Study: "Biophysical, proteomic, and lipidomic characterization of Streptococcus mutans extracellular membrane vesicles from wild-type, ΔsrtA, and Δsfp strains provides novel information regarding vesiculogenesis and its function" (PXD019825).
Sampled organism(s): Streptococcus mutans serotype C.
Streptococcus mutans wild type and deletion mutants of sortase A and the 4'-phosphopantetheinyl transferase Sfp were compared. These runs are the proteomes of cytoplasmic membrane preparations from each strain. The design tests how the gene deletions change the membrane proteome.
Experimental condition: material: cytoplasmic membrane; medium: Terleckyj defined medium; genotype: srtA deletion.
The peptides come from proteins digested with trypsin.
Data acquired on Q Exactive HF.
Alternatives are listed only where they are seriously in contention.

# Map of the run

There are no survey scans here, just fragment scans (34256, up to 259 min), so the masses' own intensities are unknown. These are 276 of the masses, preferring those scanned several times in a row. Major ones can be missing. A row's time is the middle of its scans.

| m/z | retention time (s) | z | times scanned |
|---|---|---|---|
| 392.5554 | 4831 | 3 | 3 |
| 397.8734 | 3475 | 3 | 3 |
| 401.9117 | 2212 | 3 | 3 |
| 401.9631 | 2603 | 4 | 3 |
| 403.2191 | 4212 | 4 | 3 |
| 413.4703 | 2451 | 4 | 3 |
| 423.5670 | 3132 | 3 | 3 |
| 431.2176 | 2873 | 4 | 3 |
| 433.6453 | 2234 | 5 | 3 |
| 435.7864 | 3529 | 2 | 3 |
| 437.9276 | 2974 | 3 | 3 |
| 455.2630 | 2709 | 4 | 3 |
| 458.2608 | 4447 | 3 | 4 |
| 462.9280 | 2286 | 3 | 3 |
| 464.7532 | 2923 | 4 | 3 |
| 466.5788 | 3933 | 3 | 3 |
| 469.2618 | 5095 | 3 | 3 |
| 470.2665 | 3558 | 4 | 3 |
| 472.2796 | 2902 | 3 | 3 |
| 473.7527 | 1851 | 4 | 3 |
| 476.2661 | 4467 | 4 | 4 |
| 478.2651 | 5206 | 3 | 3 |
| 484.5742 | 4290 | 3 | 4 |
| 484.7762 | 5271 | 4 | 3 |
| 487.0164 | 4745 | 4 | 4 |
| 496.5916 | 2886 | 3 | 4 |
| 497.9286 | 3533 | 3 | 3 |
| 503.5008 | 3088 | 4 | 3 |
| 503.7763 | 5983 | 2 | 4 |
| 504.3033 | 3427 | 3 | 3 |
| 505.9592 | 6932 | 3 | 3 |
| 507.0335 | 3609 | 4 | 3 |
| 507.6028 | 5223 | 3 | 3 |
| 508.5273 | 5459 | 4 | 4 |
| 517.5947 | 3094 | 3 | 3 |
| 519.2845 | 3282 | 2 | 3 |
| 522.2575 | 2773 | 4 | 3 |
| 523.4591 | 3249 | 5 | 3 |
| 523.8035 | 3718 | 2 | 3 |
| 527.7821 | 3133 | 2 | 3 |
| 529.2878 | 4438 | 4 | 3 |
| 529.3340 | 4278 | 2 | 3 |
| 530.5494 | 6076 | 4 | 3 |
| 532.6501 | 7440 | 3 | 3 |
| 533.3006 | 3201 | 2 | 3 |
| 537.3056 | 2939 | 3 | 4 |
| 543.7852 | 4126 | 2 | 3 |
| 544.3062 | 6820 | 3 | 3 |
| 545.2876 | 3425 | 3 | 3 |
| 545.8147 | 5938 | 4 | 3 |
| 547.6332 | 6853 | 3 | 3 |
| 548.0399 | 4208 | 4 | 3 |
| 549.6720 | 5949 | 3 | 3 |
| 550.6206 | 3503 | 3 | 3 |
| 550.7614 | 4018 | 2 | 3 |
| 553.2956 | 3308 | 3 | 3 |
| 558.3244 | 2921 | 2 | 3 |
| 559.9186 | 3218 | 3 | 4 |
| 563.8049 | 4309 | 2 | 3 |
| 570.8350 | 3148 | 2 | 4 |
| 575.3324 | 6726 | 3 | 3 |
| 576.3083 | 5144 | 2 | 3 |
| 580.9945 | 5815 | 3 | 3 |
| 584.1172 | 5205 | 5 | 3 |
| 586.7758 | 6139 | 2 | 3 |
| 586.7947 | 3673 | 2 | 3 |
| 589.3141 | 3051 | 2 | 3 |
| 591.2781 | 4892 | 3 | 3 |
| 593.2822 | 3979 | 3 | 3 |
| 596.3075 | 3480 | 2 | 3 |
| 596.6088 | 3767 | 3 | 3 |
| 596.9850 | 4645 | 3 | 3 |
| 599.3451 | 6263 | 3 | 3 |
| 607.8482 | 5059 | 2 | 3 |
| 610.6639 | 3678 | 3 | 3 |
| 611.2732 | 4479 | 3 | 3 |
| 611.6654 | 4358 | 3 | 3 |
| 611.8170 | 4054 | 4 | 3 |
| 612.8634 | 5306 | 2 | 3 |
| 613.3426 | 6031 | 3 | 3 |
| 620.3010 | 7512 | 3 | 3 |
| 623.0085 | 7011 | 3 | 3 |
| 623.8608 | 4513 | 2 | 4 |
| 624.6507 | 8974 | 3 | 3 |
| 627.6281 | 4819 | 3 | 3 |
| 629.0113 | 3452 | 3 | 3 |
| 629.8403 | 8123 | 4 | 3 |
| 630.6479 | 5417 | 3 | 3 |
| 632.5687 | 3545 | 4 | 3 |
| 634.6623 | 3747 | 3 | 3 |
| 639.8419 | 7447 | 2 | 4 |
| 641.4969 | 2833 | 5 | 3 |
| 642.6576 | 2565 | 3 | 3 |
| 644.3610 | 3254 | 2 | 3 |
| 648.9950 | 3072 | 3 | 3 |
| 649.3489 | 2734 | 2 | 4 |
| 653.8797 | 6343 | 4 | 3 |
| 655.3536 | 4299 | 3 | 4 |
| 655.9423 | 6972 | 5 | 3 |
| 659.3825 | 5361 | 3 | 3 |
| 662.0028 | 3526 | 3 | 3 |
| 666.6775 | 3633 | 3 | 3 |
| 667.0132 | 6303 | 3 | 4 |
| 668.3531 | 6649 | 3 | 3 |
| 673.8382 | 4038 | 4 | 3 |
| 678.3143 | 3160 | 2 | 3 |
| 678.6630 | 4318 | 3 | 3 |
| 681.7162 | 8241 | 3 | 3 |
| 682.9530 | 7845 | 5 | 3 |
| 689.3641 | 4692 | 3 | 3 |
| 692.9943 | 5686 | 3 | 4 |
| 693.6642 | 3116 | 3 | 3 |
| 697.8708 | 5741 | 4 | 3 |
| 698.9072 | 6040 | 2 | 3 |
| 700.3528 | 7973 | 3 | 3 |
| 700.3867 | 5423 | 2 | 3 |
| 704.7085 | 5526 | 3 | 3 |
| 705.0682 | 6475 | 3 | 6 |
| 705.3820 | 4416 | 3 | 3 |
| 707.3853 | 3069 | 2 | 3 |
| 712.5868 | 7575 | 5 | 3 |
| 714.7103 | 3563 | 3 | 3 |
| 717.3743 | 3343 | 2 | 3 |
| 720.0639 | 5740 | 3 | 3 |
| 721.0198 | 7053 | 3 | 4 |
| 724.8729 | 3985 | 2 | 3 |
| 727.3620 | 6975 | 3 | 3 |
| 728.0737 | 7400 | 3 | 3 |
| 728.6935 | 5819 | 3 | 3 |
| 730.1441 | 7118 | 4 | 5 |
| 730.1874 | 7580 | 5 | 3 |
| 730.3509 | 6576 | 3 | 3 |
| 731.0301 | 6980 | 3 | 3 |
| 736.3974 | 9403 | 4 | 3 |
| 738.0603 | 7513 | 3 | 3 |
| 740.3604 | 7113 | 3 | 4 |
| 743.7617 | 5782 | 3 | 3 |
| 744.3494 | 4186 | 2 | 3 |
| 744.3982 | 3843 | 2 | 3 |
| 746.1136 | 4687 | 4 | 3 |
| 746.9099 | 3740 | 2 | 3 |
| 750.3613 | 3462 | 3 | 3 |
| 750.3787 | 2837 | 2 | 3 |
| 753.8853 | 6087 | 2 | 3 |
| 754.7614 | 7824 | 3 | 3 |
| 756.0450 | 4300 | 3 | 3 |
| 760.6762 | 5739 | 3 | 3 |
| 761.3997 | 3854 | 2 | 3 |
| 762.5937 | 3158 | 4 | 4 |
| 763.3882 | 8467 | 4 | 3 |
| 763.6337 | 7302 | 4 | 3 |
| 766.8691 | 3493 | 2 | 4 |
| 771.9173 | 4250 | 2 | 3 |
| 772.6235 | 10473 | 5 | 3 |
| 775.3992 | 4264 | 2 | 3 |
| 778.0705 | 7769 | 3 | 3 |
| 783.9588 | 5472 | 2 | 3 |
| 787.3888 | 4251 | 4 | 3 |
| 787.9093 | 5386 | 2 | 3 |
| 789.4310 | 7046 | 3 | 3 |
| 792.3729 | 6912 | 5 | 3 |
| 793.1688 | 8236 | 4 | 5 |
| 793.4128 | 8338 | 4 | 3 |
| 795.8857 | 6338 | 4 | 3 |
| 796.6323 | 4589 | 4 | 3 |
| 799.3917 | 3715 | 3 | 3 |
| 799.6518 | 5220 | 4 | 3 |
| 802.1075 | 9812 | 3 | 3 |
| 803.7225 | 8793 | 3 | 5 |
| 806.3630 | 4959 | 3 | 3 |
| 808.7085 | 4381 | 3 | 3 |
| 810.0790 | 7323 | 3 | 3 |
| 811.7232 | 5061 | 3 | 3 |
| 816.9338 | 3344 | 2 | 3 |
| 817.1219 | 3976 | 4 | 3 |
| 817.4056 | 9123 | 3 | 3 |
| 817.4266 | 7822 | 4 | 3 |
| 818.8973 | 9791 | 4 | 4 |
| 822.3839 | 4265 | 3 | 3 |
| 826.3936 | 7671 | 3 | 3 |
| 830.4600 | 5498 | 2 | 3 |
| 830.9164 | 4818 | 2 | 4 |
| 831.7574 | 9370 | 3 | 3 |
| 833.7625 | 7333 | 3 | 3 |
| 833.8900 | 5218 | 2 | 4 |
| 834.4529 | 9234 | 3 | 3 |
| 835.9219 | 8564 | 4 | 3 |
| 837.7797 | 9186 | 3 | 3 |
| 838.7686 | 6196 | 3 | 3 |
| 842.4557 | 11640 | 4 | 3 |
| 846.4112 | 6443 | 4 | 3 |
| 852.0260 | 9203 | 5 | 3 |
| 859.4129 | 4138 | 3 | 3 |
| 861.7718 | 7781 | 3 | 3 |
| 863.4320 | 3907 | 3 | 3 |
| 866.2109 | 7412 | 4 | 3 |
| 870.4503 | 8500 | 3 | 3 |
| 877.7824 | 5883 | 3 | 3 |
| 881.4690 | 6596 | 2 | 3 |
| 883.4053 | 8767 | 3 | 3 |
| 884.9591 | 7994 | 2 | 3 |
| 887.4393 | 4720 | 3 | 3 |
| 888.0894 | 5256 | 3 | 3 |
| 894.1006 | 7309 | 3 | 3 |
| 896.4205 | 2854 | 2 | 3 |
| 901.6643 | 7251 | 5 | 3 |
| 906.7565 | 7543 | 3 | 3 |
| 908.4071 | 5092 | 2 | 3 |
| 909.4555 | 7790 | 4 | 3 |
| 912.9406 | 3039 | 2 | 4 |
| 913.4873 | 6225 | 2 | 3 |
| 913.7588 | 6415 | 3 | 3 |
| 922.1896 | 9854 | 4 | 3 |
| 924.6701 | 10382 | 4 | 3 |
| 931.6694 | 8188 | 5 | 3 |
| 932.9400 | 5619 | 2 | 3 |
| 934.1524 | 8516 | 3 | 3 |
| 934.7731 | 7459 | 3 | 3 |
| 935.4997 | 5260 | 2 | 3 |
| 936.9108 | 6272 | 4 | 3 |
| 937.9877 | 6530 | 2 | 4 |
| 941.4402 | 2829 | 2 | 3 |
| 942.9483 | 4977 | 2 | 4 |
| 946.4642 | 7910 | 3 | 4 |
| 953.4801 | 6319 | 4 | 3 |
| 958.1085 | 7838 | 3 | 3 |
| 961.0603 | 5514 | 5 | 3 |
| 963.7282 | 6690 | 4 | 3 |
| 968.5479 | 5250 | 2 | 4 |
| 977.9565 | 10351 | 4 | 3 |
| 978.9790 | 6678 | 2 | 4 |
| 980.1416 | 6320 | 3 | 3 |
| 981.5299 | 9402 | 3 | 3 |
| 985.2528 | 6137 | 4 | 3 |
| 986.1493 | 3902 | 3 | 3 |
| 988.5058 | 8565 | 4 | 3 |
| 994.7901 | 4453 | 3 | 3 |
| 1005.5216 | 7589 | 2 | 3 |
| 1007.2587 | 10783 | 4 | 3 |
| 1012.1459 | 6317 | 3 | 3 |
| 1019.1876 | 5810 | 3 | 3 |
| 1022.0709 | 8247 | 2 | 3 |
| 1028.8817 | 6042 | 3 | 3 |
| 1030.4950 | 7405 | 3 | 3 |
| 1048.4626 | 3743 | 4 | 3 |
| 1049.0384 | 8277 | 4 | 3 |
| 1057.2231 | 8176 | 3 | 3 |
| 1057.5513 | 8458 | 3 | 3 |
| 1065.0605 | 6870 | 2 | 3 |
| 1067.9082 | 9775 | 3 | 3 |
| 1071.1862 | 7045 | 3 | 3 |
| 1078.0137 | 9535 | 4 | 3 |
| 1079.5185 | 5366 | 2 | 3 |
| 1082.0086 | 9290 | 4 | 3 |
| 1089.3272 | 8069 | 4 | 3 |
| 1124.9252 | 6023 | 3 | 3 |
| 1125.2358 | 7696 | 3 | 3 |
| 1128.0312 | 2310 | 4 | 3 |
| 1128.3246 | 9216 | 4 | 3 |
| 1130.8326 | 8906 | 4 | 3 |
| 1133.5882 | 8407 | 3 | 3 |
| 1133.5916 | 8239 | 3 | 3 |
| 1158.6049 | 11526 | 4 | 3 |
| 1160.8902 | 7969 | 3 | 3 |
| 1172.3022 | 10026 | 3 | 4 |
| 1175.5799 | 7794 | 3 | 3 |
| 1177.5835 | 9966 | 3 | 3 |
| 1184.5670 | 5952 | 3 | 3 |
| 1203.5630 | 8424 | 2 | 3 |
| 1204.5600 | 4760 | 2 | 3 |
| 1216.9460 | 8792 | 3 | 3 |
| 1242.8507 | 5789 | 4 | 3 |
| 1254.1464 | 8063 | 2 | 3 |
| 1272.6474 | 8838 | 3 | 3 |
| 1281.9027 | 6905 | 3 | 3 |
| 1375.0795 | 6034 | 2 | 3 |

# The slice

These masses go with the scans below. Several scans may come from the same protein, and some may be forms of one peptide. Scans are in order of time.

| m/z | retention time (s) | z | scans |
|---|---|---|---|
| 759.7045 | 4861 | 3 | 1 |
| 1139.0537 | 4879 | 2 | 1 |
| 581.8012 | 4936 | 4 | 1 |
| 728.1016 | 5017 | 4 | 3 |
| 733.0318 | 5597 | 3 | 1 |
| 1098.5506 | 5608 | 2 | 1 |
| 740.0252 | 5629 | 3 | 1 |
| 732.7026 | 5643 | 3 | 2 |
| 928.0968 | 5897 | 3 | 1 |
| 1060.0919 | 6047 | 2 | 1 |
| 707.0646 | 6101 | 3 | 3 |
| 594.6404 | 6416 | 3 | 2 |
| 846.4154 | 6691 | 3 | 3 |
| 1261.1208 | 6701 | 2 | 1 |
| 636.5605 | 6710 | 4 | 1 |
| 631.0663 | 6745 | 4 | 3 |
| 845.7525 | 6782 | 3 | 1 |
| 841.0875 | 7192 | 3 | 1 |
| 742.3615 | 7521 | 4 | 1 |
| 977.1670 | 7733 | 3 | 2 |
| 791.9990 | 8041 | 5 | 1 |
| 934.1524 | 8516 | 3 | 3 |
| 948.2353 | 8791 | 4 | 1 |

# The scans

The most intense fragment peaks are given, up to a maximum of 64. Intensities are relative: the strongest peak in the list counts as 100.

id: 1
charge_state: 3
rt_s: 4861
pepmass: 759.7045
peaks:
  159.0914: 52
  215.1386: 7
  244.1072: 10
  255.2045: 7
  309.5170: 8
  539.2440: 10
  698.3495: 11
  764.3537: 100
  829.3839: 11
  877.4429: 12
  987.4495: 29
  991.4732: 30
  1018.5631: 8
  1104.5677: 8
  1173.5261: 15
Matched peaks: 539.2440 (y4); 764.3537 (y6); 877.4429 (y7); 991.4732 (y8); 1104.5677 (y9); 698.3495 (b8); 829.3839 (b9); 987.4495 (b11); 1173.5261 (b12); 244.1072 (internal-GW); 159.0914 (imm W)
Putative IDs:
#1 KGTGPGAEMTGWLNLPQNYDK 90%
Source protein: Glucose-6-phosphate isomerase (pgi, Q9X670)

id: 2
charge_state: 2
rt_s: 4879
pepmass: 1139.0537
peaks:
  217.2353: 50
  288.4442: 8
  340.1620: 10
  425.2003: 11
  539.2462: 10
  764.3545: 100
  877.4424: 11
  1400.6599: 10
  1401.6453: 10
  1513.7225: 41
The same neutral mass as scan 1, in a different charge state and at about the same time. Recurring here: scan 1's y4, y6 and y7.
Matched peaks: 425.2003 (y3); 539.2462 (y4); 764.3545 (y6); 877.4424 (y7); 1400.6599 (b14); 1513.7225 (b15); 340.1620 (internal-PQN)
Putative IDs:
#1 KGTGPGAEMTGWLNLPQNYDK 60%
Source protein: Glucose-6-phosphate isomerase (pgi, Q9X670), if the peptide is right

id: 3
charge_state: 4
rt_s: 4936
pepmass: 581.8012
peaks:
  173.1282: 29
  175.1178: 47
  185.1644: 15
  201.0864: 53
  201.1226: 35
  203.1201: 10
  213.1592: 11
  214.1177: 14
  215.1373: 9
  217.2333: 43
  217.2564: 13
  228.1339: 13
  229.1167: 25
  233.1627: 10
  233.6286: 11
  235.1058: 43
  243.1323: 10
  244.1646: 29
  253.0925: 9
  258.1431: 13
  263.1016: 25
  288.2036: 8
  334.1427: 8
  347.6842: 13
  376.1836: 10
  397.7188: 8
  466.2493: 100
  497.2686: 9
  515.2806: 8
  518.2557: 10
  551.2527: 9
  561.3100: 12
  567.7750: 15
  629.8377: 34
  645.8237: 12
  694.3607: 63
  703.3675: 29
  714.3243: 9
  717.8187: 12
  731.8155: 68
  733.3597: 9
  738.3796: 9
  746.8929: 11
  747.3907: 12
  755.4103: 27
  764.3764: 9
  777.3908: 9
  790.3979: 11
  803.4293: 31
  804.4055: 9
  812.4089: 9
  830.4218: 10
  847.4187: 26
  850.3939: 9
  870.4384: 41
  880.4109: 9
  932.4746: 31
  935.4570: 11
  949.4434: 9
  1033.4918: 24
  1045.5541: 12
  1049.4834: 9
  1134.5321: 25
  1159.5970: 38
Matched peaks: 803.4293 (y6); 932.4746 (y7); 1045.5541 (y8); 1159.5970 (y9); 629.8377 (y10(2+)); 703.3675 (y11(2+)); 746.8929 (y12(2+)); 790.3979 (y13(2+)); 847.4187 (y14(2+)); 518.2557 (b5); 694.3607 (y11-H2O(2+)); 738.3796 (y12-NH3(2+)); 1049.4834 (b10-NH3); 376.1836 (internal-IDF); 747.3907 (y12(2+)+i)
Putative IDs:
#1 AAIDFLNSSFVNLENKEERK 99%
Source protein: Glucose-6-phosphate isomerase (pgi, Q9X670)

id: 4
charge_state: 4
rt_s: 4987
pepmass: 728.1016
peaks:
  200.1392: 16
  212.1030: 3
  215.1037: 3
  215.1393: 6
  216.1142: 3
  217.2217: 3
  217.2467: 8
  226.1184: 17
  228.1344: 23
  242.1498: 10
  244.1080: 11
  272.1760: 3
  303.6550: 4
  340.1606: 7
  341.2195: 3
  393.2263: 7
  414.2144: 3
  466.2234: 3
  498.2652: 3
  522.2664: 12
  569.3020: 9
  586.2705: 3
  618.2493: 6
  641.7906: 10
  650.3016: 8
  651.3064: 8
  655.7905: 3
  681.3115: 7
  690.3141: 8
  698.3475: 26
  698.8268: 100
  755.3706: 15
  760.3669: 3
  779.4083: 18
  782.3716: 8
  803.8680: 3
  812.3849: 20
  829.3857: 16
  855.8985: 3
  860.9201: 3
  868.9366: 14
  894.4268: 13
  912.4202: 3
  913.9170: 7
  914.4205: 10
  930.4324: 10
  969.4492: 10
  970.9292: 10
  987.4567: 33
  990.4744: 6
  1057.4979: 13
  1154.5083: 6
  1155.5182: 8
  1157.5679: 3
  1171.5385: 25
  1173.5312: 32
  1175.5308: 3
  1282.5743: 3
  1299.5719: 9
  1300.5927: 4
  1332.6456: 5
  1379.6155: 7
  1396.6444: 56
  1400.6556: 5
Against scan 1, this peptide measures about 632.29 Da heavier. Shared peaks include that scan's b8, b9, b11 and b12. Moved by the same mass: scan 1's y4 to 1171.5385 (y9 here), y6 to 1396.6444 (y11 here).
Matched peaks: 393.2263 (y3); 522.2664 (y4); 651.3064 (y5); 779.4083 (y6); 894.4268 (y7); 1057.4979 (y8); 1171.5385 (y9); 586.2705 (y9(2+)); 1299.5719 (y10); 650.3016 (y10(2+)); 1396.6444 (y11); 698.8268 (y11(2+)); 466.2234 (y11(3+)); 755.3706 (y12(2+)); 812.3849 (y13(2+)); 868.9366 (y14(2+)); 990.4744 (y16(2+)); 498.2652 (b6); 569.3020 (b7); 698.3475 (b8); 829.3857 (b9); 930.4324 (b10); 987.4567 (b11); 1173.5312 (b12); 1400.6556 (b14); 1332.6456 (b24(2+)); 912.4202 (b25(3+)); 1154.5083 (y9-NH3); 1282.5743 (y10-NH3); 641.7906 (y10-NH3(2+)); 1379.6155 (y11-NH3); 690.3141 (y11-NH3(2+)); 803.8680 (y13-NH3(2+)); 681.3115 (b8-NH3); 969.4492 (b11-H2O); 1155.5182 (b12-H2O); 860.9201 (b17-H2O(2+)); 200.1392 (internal-LN-CO); 212.1030 (internal-GPG); 216.1142 (internal-GW-CO); 226.1184 (internal-PQ); 228.1344 (internal-LN); 244.1080 (internal-GW); 340.1606 (internal-PQN); 341.2195 (internal-LNL); 414.2144 (internal-WLN); 618.2493 (internal-PQNYD)
Putative IDs:
#1 KGTGPGAEMTGWLNLPQNYDKEEFAR 99%
Source protein: Glucose-6-phosphate isomerase (pgi, Q9X670)

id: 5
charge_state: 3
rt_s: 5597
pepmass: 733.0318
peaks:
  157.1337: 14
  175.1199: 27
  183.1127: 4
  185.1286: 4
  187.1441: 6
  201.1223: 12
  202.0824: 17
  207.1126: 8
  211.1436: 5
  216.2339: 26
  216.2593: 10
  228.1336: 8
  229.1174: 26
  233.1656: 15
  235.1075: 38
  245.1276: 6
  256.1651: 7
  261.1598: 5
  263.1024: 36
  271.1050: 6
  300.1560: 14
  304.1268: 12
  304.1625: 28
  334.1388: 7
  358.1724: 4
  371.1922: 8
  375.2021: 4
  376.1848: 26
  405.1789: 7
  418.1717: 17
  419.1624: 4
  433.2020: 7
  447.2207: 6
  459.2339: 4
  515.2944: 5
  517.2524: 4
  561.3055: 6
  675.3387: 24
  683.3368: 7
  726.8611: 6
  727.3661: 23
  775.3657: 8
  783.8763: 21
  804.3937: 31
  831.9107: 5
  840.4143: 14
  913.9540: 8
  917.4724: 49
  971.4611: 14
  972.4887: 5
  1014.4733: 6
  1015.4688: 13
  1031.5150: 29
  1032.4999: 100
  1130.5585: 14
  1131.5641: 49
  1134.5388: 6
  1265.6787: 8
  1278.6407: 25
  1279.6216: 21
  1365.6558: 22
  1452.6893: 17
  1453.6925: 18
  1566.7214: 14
Compared with scan 3, the neutral mass is about 127.10 Da lighter. Moved by the same mass, divided by the ion's charge: that scan's y9 to 1032.4999 (y8 here), y12(2+) to 683.3368 (y11(2+) here), y13(2+) to 726.8611 (y12(2+) here), y14(2+) to 783.8763 (y13(2+) here).
Matched peaks: 175.1199 (y1); 304.1625 (y2); 433.2020 (y3); 561.3055 (y4); 675.3387 (y5); 804.3937 (y6); 917.4724 (y7); 459.2339 (y7(2+)); 1032.4999 (y8); 1131.5641 (y9); 1278.6407 (y10); 1365.6558 (y11); 683.3368 (y11(2+)); 1452.6893 (y12); 726.8611 (y12(2+)); 1566.7214 (y13); 783.8763 (y13(2+)); 840.4143 (y14(2+)); 913.9540 (y15(2+)); 971.4611 (y16(2+)); 256.1651 (b3); 371.1922 (b4); 1014.4733 (y8-H2O); 1015.4688 (y8-NH3); 775.3657 (y13-NH3(2+)); 831.9107 (y14-NH3(2+)); 727.3661 (precursor-NH3(3+)); 157.1337 (internal-AI-CO); 185.1286 (internal-AI); 201.1223 (internal-ID-CO); 202.0824 (internal-NS); 207.1126 (internal-SF-CO); 228.1336 (internal-LN); 229.1174 (internal-ID); 233.1656 (internal-FL-CO); 235.1075 (internal-SF); 261.1598 (internal-FL); 263.1024 (internal-DF); 300.1560 (internal-AID); 375.2021 (internal-FLN); 376.1848 (internal-IDF); 447.2207 (internal-AIDF); 1453.6925 (y12+i)
Putative IDs:
#1 AAIDFLNSSFVN(deam)LENKEER 99%
Source protein: Glucose-6-phosphate isomerase (pgi, Q9X670)

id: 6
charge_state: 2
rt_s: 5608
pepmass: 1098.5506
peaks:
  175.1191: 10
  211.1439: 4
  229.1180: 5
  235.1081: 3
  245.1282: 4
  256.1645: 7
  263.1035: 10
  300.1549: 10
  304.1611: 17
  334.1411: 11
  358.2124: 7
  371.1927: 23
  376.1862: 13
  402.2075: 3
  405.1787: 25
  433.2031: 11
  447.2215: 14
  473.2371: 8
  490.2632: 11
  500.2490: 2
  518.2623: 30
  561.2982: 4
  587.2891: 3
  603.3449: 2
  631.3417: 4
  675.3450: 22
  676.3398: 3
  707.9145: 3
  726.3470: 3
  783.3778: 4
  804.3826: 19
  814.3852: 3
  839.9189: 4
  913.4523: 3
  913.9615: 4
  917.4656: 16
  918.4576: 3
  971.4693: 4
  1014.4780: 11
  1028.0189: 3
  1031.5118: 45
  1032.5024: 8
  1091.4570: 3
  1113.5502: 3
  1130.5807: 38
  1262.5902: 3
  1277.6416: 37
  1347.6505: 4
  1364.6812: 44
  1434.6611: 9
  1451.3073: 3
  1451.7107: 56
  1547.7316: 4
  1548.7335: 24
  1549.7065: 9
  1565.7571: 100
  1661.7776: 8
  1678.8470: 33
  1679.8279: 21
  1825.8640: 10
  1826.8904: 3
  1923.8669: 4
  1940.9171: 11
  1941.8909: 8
Relative to scan 5, this peptide measures about 0.99 Da lighter. Shared peaks include that scan's b4, y1, y2, y3, y4, y5, y6 and y7. Shifted by that mass: that scan's y8 to 1031.5118, y9 to 1130.5807, y10 to 1277.6416, y11 to 1364.6812, y12 to 1451.7107.
Matched peaks: 175.1191 (y1); 304.1611 (y2); 433.2031 (y3); 561.2982 (y4); 675.3450 (y5); 804.3826 (y6); 917.4656 (y7); 1031.5118 (y8); 1130.5807 (y9); 1277.6416 (y10); 1364.6812 (y11); 1451.7107 (y12); 726.3470 (y12(2+)); 1565.7571 (y13); 783.3778 (y13(2+)); 1678.8470 (y14); 839.9189 (y14(2+)); 913.4523 (y15(2+)); 1940.9171 (y16); 256.1645 (b3); 371.1927 (b4); 518.2623 (b5); 631.3417 (b6); 1014.4780 (y8-NH3); 1113.5502 (y9-NH3); 1347.6505 (y11-NH3); 1434.6611 (y12-NH3); 1547.7316 (y13-H2O); 1548.7335 (y13-NH3); 500.2490 (b5-H2O); 1262.5902 (b12-NH3); 490.2632 (a5); 603.3449 (a6); 229.1180 (internal-ID); 235.1081 (internal-SF); 263.1035 (internal-DF); 300.1549 (internal-AID); 376.1862 (internal-IDF); 447.2215 (internal-AIDF); 913.9615 (y15(2+)+i)
Putative IDs:
#1 AAIDFLNSSFVNLENKEER 99%
Source protein: Glucose-6-phosphate isomerase (pgi, Q9X670)

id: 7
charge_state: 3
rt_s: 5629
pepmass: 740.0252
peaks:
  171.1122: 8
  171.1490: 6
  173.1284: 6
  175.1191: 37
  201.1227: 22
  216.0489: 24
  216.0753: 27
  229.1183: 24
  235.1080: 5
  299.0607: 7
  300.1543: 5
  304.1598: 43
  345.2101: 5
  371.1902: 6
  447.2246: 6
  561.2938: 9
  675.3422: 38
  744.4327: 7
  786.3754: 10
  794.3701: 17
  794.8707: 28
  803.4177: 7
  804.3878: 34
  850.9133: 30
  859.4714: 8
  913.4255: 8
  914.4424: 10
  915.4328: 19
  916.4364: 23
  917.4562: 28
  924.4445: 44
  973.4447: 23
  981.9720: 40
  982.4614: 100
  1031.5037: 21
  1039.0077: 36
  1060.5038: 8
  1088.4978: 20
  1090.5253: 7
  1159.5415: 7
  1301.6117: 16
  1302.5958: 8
Matched peaks: no ion series assigned
Putative IDs: unknown

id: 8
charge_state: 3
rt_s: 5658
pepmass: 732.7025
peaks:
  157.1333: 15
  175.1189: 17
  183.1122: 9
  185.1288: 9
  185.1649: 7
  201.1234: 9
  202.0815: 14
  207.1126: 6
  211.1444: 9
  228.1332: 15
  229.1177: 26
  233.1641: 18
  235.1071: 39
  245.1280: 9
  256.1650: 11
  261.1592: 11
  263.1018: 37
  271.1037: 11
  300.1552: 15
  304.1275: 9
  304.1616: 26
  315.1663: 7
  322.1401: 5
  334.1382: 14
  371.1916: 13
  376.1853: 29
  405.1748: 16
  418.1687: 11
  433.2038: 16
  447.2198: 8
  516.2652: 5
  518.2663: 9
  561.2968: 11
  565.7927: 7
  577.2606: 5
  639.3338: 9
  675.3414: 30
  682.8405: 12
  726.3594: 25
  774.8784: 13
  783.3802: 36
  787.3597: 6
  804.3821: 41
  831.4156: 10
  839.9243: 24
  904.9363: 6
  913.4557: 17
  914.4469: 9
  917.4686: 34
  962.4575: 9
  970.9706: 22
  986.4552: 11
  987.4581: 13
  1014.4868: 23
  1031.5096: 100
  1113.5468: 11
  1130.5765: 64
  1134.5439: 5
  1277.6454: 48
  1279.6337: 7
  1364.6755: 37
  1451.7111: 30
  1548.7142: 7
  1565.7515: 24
The same neutral mass as scan 6, in a different charge state. Shared peaks include that scan's y10, y11, y12, y12(2+), y13, y13(2+), y14(2+) and y15(2+).
Matched peaks: 175.1189 (y1); 304.1616 (y2); 433.2038 (y3); 561.2968 (y4); 675.3414 (y5); 804.3821 (y6); 917.4686 (y7); 1031.5096 (y8); 1130.5765 (y9); 565.7927 (y9(2+)); 1277.6454 (y10); 1364.6755 (y11); 682.8405 (y11(2+)); 1451.7111 (y12); 726.3594 (y12(2+)); 1565.7515 (y13); 783.3802 (y13(2+)); 839.9243 (y14(2+)); 913.4557 (y15(2+)); 970.9706 (y16(2+)); 256.1650 (b3); 371.1916 (b4); 1279.6337 (b12); 787.3597 (y6-NH3); 1014.4868 (y8-NH3); 1113.5468 (y9-NH3); 1548.7142 (y13-NH3); 831.4156 (y14-NH3(2+)); 904.9363 (y15-NH3(2+)); 962.4575 (y16-NH3(2+)); 157.1333 (internal-AI-CO); 185.1288 (internal-AI); 201.1234 (internal-ID-CO); 202.0815 (internal-NS); 207.1126 (internal-SF-CO); 228.1332 (internal-LN); 229.1177 (internal-ID); 233.1641 (internal-FL-CO); 235.1071 (internal-SF); 261.1592 (internal-FL); 263.1018 (internal-DF); 300.1552 (internal-AID); 304.1275 (internal-SSF-H2O); 315.1663 (internal-LNS); 322.1401 (internal-SSF); 376.1853 (internal-IDF); 447.2198 (internal-AIDF)
Putative IDs:
#1 AAIDFLNSSFVNLENKEER 99%
Source protein: Glucose-6-phosphate isomerase (pgi, Q9X670)

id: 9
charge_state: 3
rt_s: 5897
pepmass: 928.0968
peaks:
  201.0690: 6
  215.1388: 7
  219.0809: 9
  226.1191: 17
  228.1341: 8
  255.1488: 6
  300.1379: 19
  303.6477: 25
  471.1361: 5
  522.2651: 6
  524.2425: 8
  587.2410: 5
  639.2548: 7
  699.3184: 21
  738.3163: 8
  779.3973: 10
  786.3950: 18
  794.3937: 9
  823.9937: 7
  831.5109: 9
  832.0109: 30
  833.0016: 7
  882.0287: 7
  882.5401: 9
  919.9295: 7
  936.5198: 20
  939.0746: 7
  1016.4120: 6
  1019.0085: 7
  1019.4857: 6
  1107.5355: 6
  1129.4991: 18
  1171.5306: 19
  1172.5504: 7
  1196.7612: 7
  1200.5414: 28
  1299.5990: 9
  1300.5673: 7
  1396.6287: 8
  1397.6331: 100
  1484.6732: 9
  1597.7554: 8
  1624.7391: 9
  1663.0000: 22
Against scan 4, the neutral mass is about 127.11 Da lighter. Shared peaks include scan 4's y4, y6 and y9.
Matched peaks: 522.2651 (y4); 779.3973 (y6); 1171.5306 (y9); 1300.5673 (y10); 1397.6331 (y11); 699.3184 (y11(2+)); 1624.7391 (y13); 226.1191 (internal-PGA)
Putative IDs:
#1 GTGPGAEMTGWLNLPQ(deam)NYDKEEFAR 60%
#2 GTGPGAEMTGWLNLPQN(deam)YDKEEFAR 30%
The fragments leave the site open.
Source protein: Glucose-6-phosphate isomerase (pgi, Q9X670)

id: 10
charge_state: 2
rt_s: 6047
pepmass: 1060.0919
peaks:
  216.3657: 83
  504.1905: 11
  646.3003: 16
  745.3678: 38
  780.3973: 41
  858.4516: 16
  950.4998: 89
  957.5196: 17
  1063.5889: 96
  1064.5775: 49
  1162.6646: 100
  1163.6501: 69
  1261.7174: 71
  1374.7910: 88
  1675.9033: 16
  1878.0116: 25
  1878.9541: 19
Matched peaks: 780.3973 (y8); 950.4998 (y10); 1063.5889 (y11); 1261.7174 (y13); 1374.7910 (y14); 646.3003 (b6); 745.3678 (b7); 858.4516 (b8); 957.5196 (b9)
Putative IDs:
#1 IKSDSDVLVVIGIGGSYLGAR 90%
Source protein: a variant or close relative of Glucose-6-phosphate isomerase (pgi, Q9X670)

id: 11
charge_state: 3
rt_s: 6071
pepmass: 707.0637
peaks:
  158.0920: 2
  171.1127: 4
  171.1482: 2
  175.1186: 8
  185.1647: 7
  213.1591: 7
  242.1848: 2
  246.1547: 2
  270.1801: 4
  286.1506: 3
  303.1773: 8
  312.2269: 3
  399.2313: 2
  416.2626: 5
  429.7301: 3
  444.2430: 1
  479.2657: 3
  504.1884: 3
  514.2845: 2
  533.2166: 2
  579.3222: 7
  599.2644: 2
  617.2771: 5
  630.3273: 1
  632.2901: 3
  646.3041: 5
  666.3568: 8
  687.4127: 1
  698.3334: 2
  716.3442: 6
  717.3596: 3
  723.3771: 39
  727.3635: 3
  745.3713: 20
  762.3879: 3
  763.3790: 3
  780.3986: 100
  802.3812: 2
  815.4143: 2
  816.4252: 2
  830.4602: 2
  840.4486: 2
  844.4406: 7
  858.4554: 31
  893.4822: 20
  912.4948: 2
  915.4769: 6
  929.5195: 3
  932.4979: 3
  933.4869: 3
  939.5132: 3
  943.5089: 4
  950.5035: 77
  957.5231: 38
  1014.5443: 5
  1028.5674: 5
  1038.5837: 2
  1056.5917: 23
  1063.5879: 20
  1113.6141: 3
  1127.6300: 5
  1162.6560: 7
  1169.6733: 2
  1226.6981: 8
The same neutral mass as scan 10, in a different charge state and at about the same time. Shared peaks include that scan's b6, b7, b8, b9, y8, y10 and y11.
Matched peaks: 175.1186 (y1); 246.1547 (y2); 303.1773 (y3); 416.2626 (y4); 579.3222 (y5); 666.3568 (y6); 723.3771 (y7); 780.3986 (y8); 893.4822 (y9); 950.5035 (y10); 1063.5879 (y11); 1162.6560 (y12); 242.1848 (b2); 444.2430 (b4); 646.3041 (b6); 745.3713 (b7); 858.4554 (b8); 429.7301 (b8(2+)); 957.5231 (b9); 479.2657 (b9(2+)); 1056.5917 (b10); 1169.6733 (b11); 1226.6981 (b12); 158.0920 (y1-NH3); 286.1506 (y3-NH3); 399.2313 (y4-NH3); 762.3879 (y8-H2O); 763.3790 (y8-NH3); 932.4979 (y10-H2O); 727.3635 (b7-H2O); 840.4486 (b8-H2O); 1038.5837 (b10-H2O); 830.4602 (a8); 171.1127 (internal-IG); 185.1647 (internal-VL-CO); 213.1591 (internal-VL); 270.1801 (internal-VIG); 312.2269 (internal-VLV)
Putative IDs:
#1 IKSDSDVLVVIGIGGSYLGAR 99%
Source protein: a variant or close relative of Glucose-6-phosphate isomerase (pgi, Q9X670)

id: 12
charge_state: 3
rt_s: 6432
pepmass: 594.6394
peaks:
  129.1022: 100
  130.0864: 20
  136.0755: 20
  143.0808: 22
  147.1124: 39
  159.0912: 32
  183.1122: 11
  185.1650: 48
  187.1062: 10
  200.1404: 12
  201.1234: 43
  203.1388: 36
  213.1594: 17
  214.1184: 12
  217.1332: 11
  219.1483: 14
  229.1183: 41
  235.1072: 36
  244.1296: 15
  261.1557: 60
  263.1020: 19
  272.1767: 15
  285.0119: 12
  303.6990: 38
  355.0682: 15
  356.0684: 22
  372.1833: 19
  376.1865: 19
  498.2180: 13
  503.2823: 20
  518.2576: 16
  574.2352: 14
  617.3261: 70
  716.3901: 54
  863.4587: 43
Relative to scan 8, the neutral mass is about 414.19 Da lighter. Moved by the same mass: scan 8's y4 to 147.1124 (y1 here), y5 to 261.1557 (y2 here), y7 to 503.2823 (y4 here), y8 to 617.3261 (y5 here), y9 to 716.3901 (y6 here).
Matched peaks: 147.1124 (y1); 261.1557 (y2); 503.2823 (y4); 617.3261 (y5); 716.3901 (y6); 863.4587 (y7); 143.0808 (b2); 518.2576 (b5); 129.1022 (y1-H2O); 130.0864 (y1-NH3); 244.1296 (y2-NH3); 372.1833 (y3-H2O); 376.1865 (internal-IDF)
Putative IDs:
#1 AAIDFLNSSFVNLENK 99%
Source protein: Glucose-6-phosphate isomerase (pgi, Q9X670)

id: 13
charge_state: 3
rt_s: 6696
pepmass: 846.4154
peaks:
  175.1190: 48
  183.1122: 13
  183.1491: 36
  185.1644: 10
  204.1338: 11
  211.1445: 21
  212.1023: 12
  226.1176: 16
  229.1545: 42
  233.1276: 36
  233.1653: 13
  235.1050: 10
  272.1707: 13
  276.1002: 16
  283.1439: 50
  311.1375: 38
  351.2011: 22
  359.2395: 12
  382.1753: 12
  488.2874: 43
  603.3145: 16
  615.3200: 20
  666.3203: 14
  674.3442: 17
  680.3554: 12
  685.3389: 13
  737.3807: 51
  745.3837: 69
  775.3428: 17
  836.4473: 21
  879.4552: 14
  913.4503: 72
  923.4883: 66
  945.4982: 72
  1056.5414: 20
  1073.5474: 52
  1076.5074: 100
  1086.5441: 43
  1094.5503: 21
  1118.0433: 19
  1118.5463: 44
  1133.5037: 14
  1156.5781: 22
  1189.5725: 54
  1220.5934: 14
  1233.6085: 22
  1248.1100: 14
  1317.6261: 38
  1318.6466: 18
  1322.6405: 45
Matched peaks: 175.1190 (y1); 359.2395 (y3); 488.2874 (y4); 603.3145 (y5); 674.3442 (y6); 745.3837 (y7); 945.4982 (y9); 1073.5474 (y10); 1220.5934 (y11); 685.3389 (b6); 913.4503 (b8); 1076.5074 (b9); 1189.5725 (b10); 1317.6261 (b11); 1056.5414 (y10-NH3); 666.3203 (y12-NH3(2+)); 233.1653 (a2); 276.1002 (internal-QM(ox))
Putative IDs:
#1 FLASHELDYIQM(ox)QVTAADEALR 99%
Source protein: Glucose-6-phosphate isomerase (pgi, Q9X670)
Further peaks fit a co-eluting peptide: FKQVNAYATAPLFYSVGDTLFGK/3 at m/z 846.44, with 204.1338 (y2); 351.2011 (y3); 737.3807 (y7); 836.4473 (y8); 923.4883 (y9); 1086.5441 (y10); 1233.6085 (y11)

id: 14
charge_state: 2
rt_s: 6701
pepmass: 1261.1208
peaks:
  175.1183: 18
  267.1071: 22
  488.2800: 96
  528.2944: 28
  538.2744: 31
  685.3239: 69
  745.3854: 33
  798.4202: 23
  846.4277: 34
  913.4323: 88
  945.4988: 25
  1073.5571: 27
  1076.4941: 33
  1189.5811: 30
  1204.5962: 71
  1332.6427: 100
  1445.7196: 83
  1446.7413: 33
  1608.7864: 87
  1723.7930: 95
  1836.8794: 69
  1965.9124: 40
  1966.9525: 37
Relative to scan 13, the neutral mass is about 16.00 Da lighter. The peaks in common include that scan's b8, b9, b10, y1, y4, y7, y9 and y10. Shifted by that mass: that scan's y11 to 1204.5962.
Matched peaks: 175.1183 (y1); 488.2800 (y4); 745.3854 (y7); 846.4277 (y8); 945.4988 (y9); 1073.5571 (y10); 1204.5962 (y11); 1332.6427 (y12); 1445.7196 (y13); 1608.7864 (y14); 1723.7930 (y15); 1836.8794 (y16); 1965.9124 (y17); 685.3239 (b6); 798.4202 (b7); 913.4323 (b8); 1076.4941 (b9); 1189.5811 (b10); 538.2744 (b5-H2O); 267.1071 (internal-HE)
Putative IDs:
#1 FLASHELDYIQMQVTAADEALR 99%
Source protein: Glucose-6-phosphate isomerase (pgi, Q9X670)

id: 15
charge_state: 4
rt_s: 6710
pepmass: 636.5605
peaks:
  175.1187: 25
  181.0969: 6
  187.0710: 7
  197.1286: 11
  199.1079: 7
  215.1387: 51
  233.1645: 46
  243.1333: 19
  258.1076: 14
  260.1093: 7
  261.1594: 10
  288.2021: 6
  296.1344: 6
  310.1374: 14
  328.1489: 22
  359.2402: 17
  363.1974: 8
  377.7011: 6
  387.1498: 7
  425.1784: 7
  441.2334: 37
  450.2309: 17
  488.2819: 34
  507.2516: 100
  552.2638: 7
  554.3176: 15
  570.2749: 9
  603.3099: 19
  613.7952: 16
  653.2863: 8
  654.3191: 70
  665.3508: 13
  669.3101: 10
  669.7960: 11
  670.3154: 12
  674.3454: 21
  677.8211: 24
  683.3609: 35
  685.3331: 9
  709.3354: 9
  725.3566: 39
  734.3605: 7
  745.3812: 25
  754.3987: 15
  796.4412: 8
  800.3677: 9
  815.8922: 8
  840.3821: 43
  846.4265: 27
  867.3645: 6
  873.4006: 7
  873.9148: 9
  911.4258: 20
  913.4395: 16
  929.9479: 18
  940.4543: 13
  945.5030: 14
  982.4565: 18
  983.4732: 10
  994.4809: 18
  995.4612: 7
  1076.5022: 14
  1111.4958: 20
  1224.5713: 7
Matched peaks: no ion series assigned
Putative IDs: not identified

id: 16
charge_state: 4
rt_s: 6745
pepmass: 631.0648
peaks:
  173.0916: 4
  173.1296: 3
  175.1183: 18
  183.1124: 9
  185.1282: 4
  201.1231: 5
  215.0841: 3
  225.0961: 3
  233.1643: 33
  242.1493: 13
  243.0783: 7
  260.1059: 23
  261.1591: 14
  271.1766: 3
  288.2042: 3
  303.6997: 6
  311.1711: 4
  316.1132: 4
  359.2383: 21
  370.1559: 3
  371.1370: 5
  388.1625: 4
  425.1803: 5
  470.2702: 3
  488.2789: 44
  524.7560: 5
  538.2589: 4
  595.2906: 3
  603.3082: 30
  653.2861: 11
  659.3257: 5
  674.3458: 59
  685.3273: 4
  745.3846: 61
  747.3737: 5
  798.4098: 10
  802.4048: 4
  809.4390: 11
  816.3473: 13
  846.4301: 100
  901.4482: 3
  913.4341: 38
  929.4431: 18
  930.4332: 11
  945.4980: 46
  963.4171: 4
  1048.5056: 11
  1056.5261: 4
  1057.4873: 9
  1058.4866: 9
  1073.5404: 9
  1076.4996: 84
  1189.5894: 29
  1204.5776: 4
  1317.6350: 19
Same neutral mass as scan 14, at another charge. The peaks in common include that scan's b10, y1, y4, y7, y8, y9, y10 and y11.
Matched peaks: 175.1183 (y1); 288.2042 (y2); 359.2383 (y3); 488.2789 (y4); 603.3082 (y5); 674.3458 (y6); 745.3846 (y7); 846.4301 (y8); 945.4980 (y9); 1073.5404 (y10); 1204.5776 (y11); 261.1591 (b2); 685.3273 (b6); 798.4098 (b7); 913.4341 (b8); 1076.4996 (b9); 1189.5894 (b10); 595.2906 (b10(2+)); 1317.6350 (b11); 659.3257 (b11(2+)); 271.1766 (y2-NH3); 470.2702 (y4-H2O); 1056.5261 (y10-NH3); 1058.4866 (b9-H2O); 233.1643 (a2); 1048.5056 (a9); 173.0916 (internal-TA); 173.1296 (internal-VT-CO); 183.1124 (internal-VT-H2O); 185.1282 (internal-LA); 201.1231 (internal-VT); 225.0961 (internal-SH); 242.1493 (internal-IQ); 260.1059 (internal-QM); 316.1132 (internal-ADE); 388.1625 (internal-QMQ)
Putative IDs:
#1 FLASHELDYIQMQVTAADEALR 99%
Source protein: Glucose-6-phosphate isomerase (pgi, Q9X670)

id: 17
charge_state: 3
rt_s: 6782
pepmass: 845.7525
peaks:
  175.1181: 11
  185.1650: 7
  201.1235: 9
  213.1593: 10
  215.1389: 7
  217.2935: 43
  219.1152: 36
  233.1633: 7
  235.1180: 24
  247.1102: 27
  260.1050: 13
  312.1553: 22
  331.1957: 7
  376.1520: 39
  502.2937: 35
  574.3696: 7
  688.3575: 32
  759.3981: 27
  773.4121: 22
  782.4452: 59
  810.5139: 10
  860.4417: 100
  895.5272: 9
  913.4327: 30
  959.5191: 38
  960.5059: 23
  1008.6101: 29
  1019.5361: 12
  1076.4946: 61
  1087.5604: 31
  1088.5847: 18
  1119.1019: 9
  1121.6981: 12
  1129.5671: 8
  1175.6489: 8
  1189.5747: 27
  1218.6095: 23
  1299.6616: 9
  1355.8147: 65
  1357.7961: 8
Relative to scan 16, this peptide measures about 14.01 Da heavier. Recurring here: that scan's b8, b9, b10 and y1. Moved by the same mass: that scan's y4 to 502.2937, y6 to 688.3575, y7 to 759.3981, y8 to 860.4417, y9 to 959.5191.
Matched peaks: 175.1181 (y1); 502.2937 (y4); 688.3575 (y6); 759.3981 (y7); 860.4417 (y8); 959.5191 (y9); 1087.5604 (y10); 1218.6095 (y11); 913.4327 (b8); 1076.4946 (b9); 1189.5747 (b10); 233.1633 (a2); 201.1235 (internal-VT); 260.1050 (internal-QM)
Putative IDs:
#1 FLASHELDYIQMQVTAADE(me)ALR 85%
Source protein: Glucose-6-phosphate isomerase (pgi, Q9X670)

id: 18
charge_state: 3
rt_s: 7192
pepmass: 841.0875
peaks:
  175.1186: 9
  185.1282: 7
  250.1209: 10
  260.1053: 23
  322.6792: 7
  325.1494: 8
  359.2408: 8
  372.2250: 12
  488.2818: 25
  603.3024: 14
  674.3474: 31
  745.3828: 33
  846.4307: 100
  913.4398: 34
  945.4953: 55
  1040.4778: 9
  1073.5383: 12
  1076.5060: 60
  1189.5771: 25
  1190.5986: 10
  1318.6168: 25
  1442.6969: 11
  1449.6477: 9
The same neutral mass as scan 16, in a different charge state, but 7 min later. Recurring here: that scan's y3, y4, y5, y6, y7, y8, y9 and y10.
Matched peaks: 175.1186 (y1); 359.2408 (y3); 488.2818 (y4); 603.3024 (y5); 674.3474 (y6); 745.3828 (y7); 846.4307 (y8); 945.4953 (y9); 1073.5383 (y10); 913.4398 (b8); 1076.5060 (b9); 1189.5771 (b10); 185.1282 (internal-LA); 260.1053 (internal-QM)
Putative IDs:
#1 FLASHELDYIQMQVTAADEALR 99%
Source protein: Glucose-6-phosphate isomerase (pgi, Q9X670)

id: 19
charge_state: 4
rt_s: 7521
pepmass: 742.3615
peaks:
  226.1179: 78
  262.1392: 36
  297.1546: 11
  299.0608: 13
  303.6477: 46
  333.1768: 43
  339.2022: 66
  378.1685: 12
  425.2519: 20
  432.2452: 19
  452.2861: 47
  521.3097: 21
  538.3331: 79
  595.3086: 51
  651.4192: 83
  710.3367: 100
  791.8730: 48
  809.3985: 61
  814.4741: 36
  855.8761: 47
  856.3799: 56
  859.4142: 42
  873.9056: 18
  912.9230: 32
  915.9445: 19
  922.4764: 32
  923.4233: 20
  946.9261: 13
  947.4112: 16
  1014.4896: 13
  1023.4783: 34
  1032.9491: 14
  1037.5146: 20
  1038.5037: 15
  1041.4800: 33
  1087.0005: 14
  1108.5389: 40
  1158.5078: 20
Matched peaks: no ion series assigned
Putative IDs: unassigned

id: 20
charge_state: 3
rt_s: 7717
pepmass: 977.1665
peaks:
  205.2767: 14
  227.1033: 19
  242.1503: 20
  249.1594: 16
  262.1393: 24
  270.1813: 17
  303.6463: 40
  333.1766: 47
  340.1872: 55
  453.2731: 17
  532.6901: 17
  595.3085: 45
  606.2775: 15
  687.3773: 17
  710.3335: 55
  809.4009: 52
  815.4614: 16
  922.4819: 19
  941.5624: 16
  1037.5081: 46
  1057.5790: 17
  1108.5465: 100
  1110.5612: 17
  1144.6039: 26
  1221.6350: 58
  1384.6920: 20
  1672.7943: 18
Matched peaks: 262.1393 (y2); 333.1766 (y3); 595.3085 (y5); 710.3335 (y6); 809.4009 (y7); 922.4819 (y8); 1037.5081 (y9); 1108.5465 (y10); 1221.6350 (y11); 1384.6920 (y12); 1672.7943 (y15); 815.4614 (b7); 1057.5790 (b10); 1144.6039 (b11); 1110.5612 (b21(2+)); 227.1033 (internal-PQ(deam)); 340.1872 (internal-PQ(deam)I)
Putative IDs:
#1 KAPQ(deam)ILYAGNSISSNYLADLVDYVADK 80%
#2 KAPQILYAGN(deam)SISSNYLADLVDYVADK 10%
The fragments leave the site open.
Source protein: Glucose-6-phosphate isomerase (pgi, Q9X670)

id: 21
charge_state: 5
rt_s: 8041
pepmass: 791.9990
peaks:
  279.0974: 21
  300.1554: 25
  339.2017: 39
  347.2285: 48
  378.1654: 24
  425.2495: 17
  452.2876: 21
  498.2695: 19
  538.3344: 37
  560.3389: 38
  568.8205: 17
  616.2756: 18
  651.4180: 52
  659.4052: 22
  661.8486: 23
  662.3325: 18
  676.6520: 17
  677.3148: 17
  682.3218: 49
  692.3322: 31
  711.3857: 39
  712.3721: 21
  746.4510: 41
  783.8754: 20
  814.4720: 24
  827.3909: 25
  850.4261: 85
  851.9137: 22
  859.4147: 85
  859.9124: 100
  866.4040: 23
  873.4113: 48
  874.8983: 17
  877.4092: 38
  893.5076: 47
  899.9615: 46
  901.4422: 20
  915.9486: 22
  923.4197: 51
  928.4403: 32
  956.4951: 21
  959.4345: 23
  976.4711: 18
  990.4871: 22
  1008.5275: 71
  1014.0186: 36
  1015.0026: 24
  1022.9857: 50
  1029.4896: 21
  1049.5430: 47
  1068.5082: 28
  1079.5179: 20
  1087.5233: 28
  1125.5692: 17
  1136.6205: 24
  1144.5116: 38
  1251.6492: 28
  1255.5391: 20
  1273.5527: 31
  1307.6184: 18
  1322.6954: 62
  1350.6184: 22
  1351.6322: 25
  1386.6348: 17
Matched peaks: no ion series assigned
Putative IDs: no reliable match

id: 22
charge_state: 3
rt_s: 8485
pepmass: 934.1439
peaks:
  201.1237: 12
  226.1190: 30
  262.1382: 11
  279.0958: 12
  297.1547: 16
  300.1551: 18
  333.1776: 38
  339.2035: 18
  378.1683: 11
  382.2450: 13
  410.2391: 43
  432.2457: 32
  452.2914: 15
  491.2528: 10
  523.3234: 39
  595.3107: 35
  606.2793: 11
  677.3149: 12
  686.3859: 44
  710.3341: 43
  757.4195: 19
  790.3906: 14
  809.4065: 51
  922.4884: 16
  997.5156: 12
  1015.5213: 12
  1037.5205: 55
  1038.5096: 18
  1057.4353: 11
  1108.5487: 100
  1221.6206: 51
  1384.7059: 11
Matched peaks: 262.1382 (y2); 333.1776 (y3); 432.2457 (y4); 595.3107 (y5); 710.3341 (y6); 809.4065 (y7); 922.4884 (y8); 1037.5205 (y9); 1108.5487 (y10); 1221.6206 (y11); 1384.7059 (y12); 297.1547 (b3); 410.2391 (b4); 523.3234 (b5); 686.3859 (b6); 757.4195 (b7); 1015.5213 (b10); 997.5156 (b10-H2O); 382.2450 (a4); 201.1237 (internal-SI); 226.1190 (internal-PQ); 279.0958 (internal-DY); 300.1551 (internal-LAD); 339.2035 (internal-PQI); 378.1683 (internal-VDY); 491.2528 (internal-LVDY)
Putative IDs:
#1 APQILYAGNSISSNYLADLVDYVADK 99%
Source protein: Glucose-6-phosphate isomerase (pgi, Q9X670)

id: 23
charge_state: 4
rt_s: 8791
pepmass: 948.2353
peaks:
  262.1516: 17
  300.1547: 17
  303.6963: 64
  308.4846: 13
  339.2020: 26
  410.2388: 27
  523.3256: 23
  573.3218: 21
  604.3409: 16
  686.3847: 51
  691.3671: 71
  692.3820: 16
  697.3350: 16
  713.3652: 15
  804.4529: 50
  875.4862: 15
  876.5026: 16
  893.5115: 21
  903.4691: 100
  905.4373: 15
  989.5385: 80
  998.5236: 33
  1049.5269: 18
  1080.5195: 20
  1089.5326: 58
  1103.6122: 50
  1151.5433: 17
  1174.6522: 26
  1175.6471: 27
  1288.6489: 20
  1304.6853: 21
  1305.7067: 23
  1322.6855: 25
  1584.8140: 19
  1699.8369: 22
Compared with scan 22, this peptide measures about 989.50 Da heavier. The peaks in common include scan 22's b4, b5 and b6. Shifted by that mass: that scan's y3 to 1322.6855 (y12 here), y5 to 1584.8140 (y14 here), y6 to 1699.8369 (y15 here).
Matched peaks: 893.5115 (y8); 1322.6855 (y12); 1584.8140 (y14); 1699.8369 (y15); 1049.5269 (y19(2+)); 410.2388 (b4); 523.3256 (b5); 686.3847 (b6); 875.4862 (y8-H2O); 1304.6853 (y12-H2O); 300.1547 (internal-LAD); 339.2020 (internal-PQI)
Putative IDs:
#1 APQILYAGNSISSNYLADLVDYVADKDFSVNVISK 60%
Source protein: Glucose-6-phosphate isomerase (pgi, Q9X670), if the peptide is right

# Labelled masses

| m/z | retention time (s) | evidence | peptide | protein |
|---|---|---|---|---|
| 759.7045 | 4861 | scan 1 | KGTGPGAEMTGWLNLPQNYDK | pgi |
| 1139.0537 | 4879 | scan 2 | KGTGPGAEMTGWLNLPQNYDK (uncertain) | pgi, if the peptide is right |
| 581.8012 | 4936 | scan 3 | AAIDFLNSSFVNLENKEERK | pgi |
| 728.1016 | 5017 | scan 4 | KGTGPGAEMTGWLNLPQNYDKEEFAR | pgi |
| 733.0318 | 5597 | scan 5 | AAIDFLNSSFVN(deam)LENKEER | pgi |
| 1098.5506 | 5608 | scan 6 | AAIDFLNSSFVNLENKEER | pgi |
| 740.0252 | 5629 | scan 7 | unknown | - |
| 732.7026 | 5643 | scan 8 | AAIDFLNSSFVNLENKEER | pgi |
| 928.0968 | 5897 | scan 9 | GTGPGAEMTGWLNLPQ(deam)NYDKEEFAR (site uncertain) | pgi |
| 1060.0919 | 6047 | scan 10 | IKSDSDVLVVIGIGGSYLGAR | a variant or close relative of pgi |
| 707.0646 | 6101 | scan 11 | IKSDSDVLVVIGIGGSYLGAR | a variant or close relative of pgi |
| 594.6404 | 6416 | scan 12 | AAIDFLNSSFVNLENK | pgi |
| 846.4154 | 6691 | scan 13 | FLASHELDYIQM(ox)QVTAADEALR | pgi |
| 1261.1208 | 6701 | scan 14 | FLASHELDYIQMQVTAADEALR | pgi |
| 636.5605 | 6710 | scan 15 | unknown | - |
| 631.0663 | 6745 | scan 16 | FLASHELDYIQMQVTAADEALR | pgi |
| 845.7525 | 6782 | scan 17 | FLASHELDYIQMQVTAADE(me)ALR | pgi |
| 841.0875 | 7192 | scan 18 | FLASHELDYIQMQVTAADEALR | pgi |
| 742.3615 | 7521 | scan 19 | unknown | - |
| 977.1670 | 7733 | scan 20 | KAPQ(deam)ILYAGNSISSNYLADLVDYVADK (site uncertain) | pgi |
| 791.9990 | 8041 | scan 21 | unknown | - |
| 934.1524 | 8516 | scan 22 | APQILYAGNSISSNYLADLVDYVADK | pgi |
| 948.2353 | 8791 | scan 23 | APQILYAGNSISSNYLADLVDYVADKDFSVNVISK (uncertain) | pgi, if the peptide is right |

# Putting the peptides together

- Scans 1, 3, 4, 5, 6, 8, 9, 10, 11, 12, 13, 14, 16, 17, 18, 20 and 22: 10 peptides of Glucose-6-phosphate isomerase (pgi, Q9X670) or of its close relatives. Scans 2 and 23 may belong here too.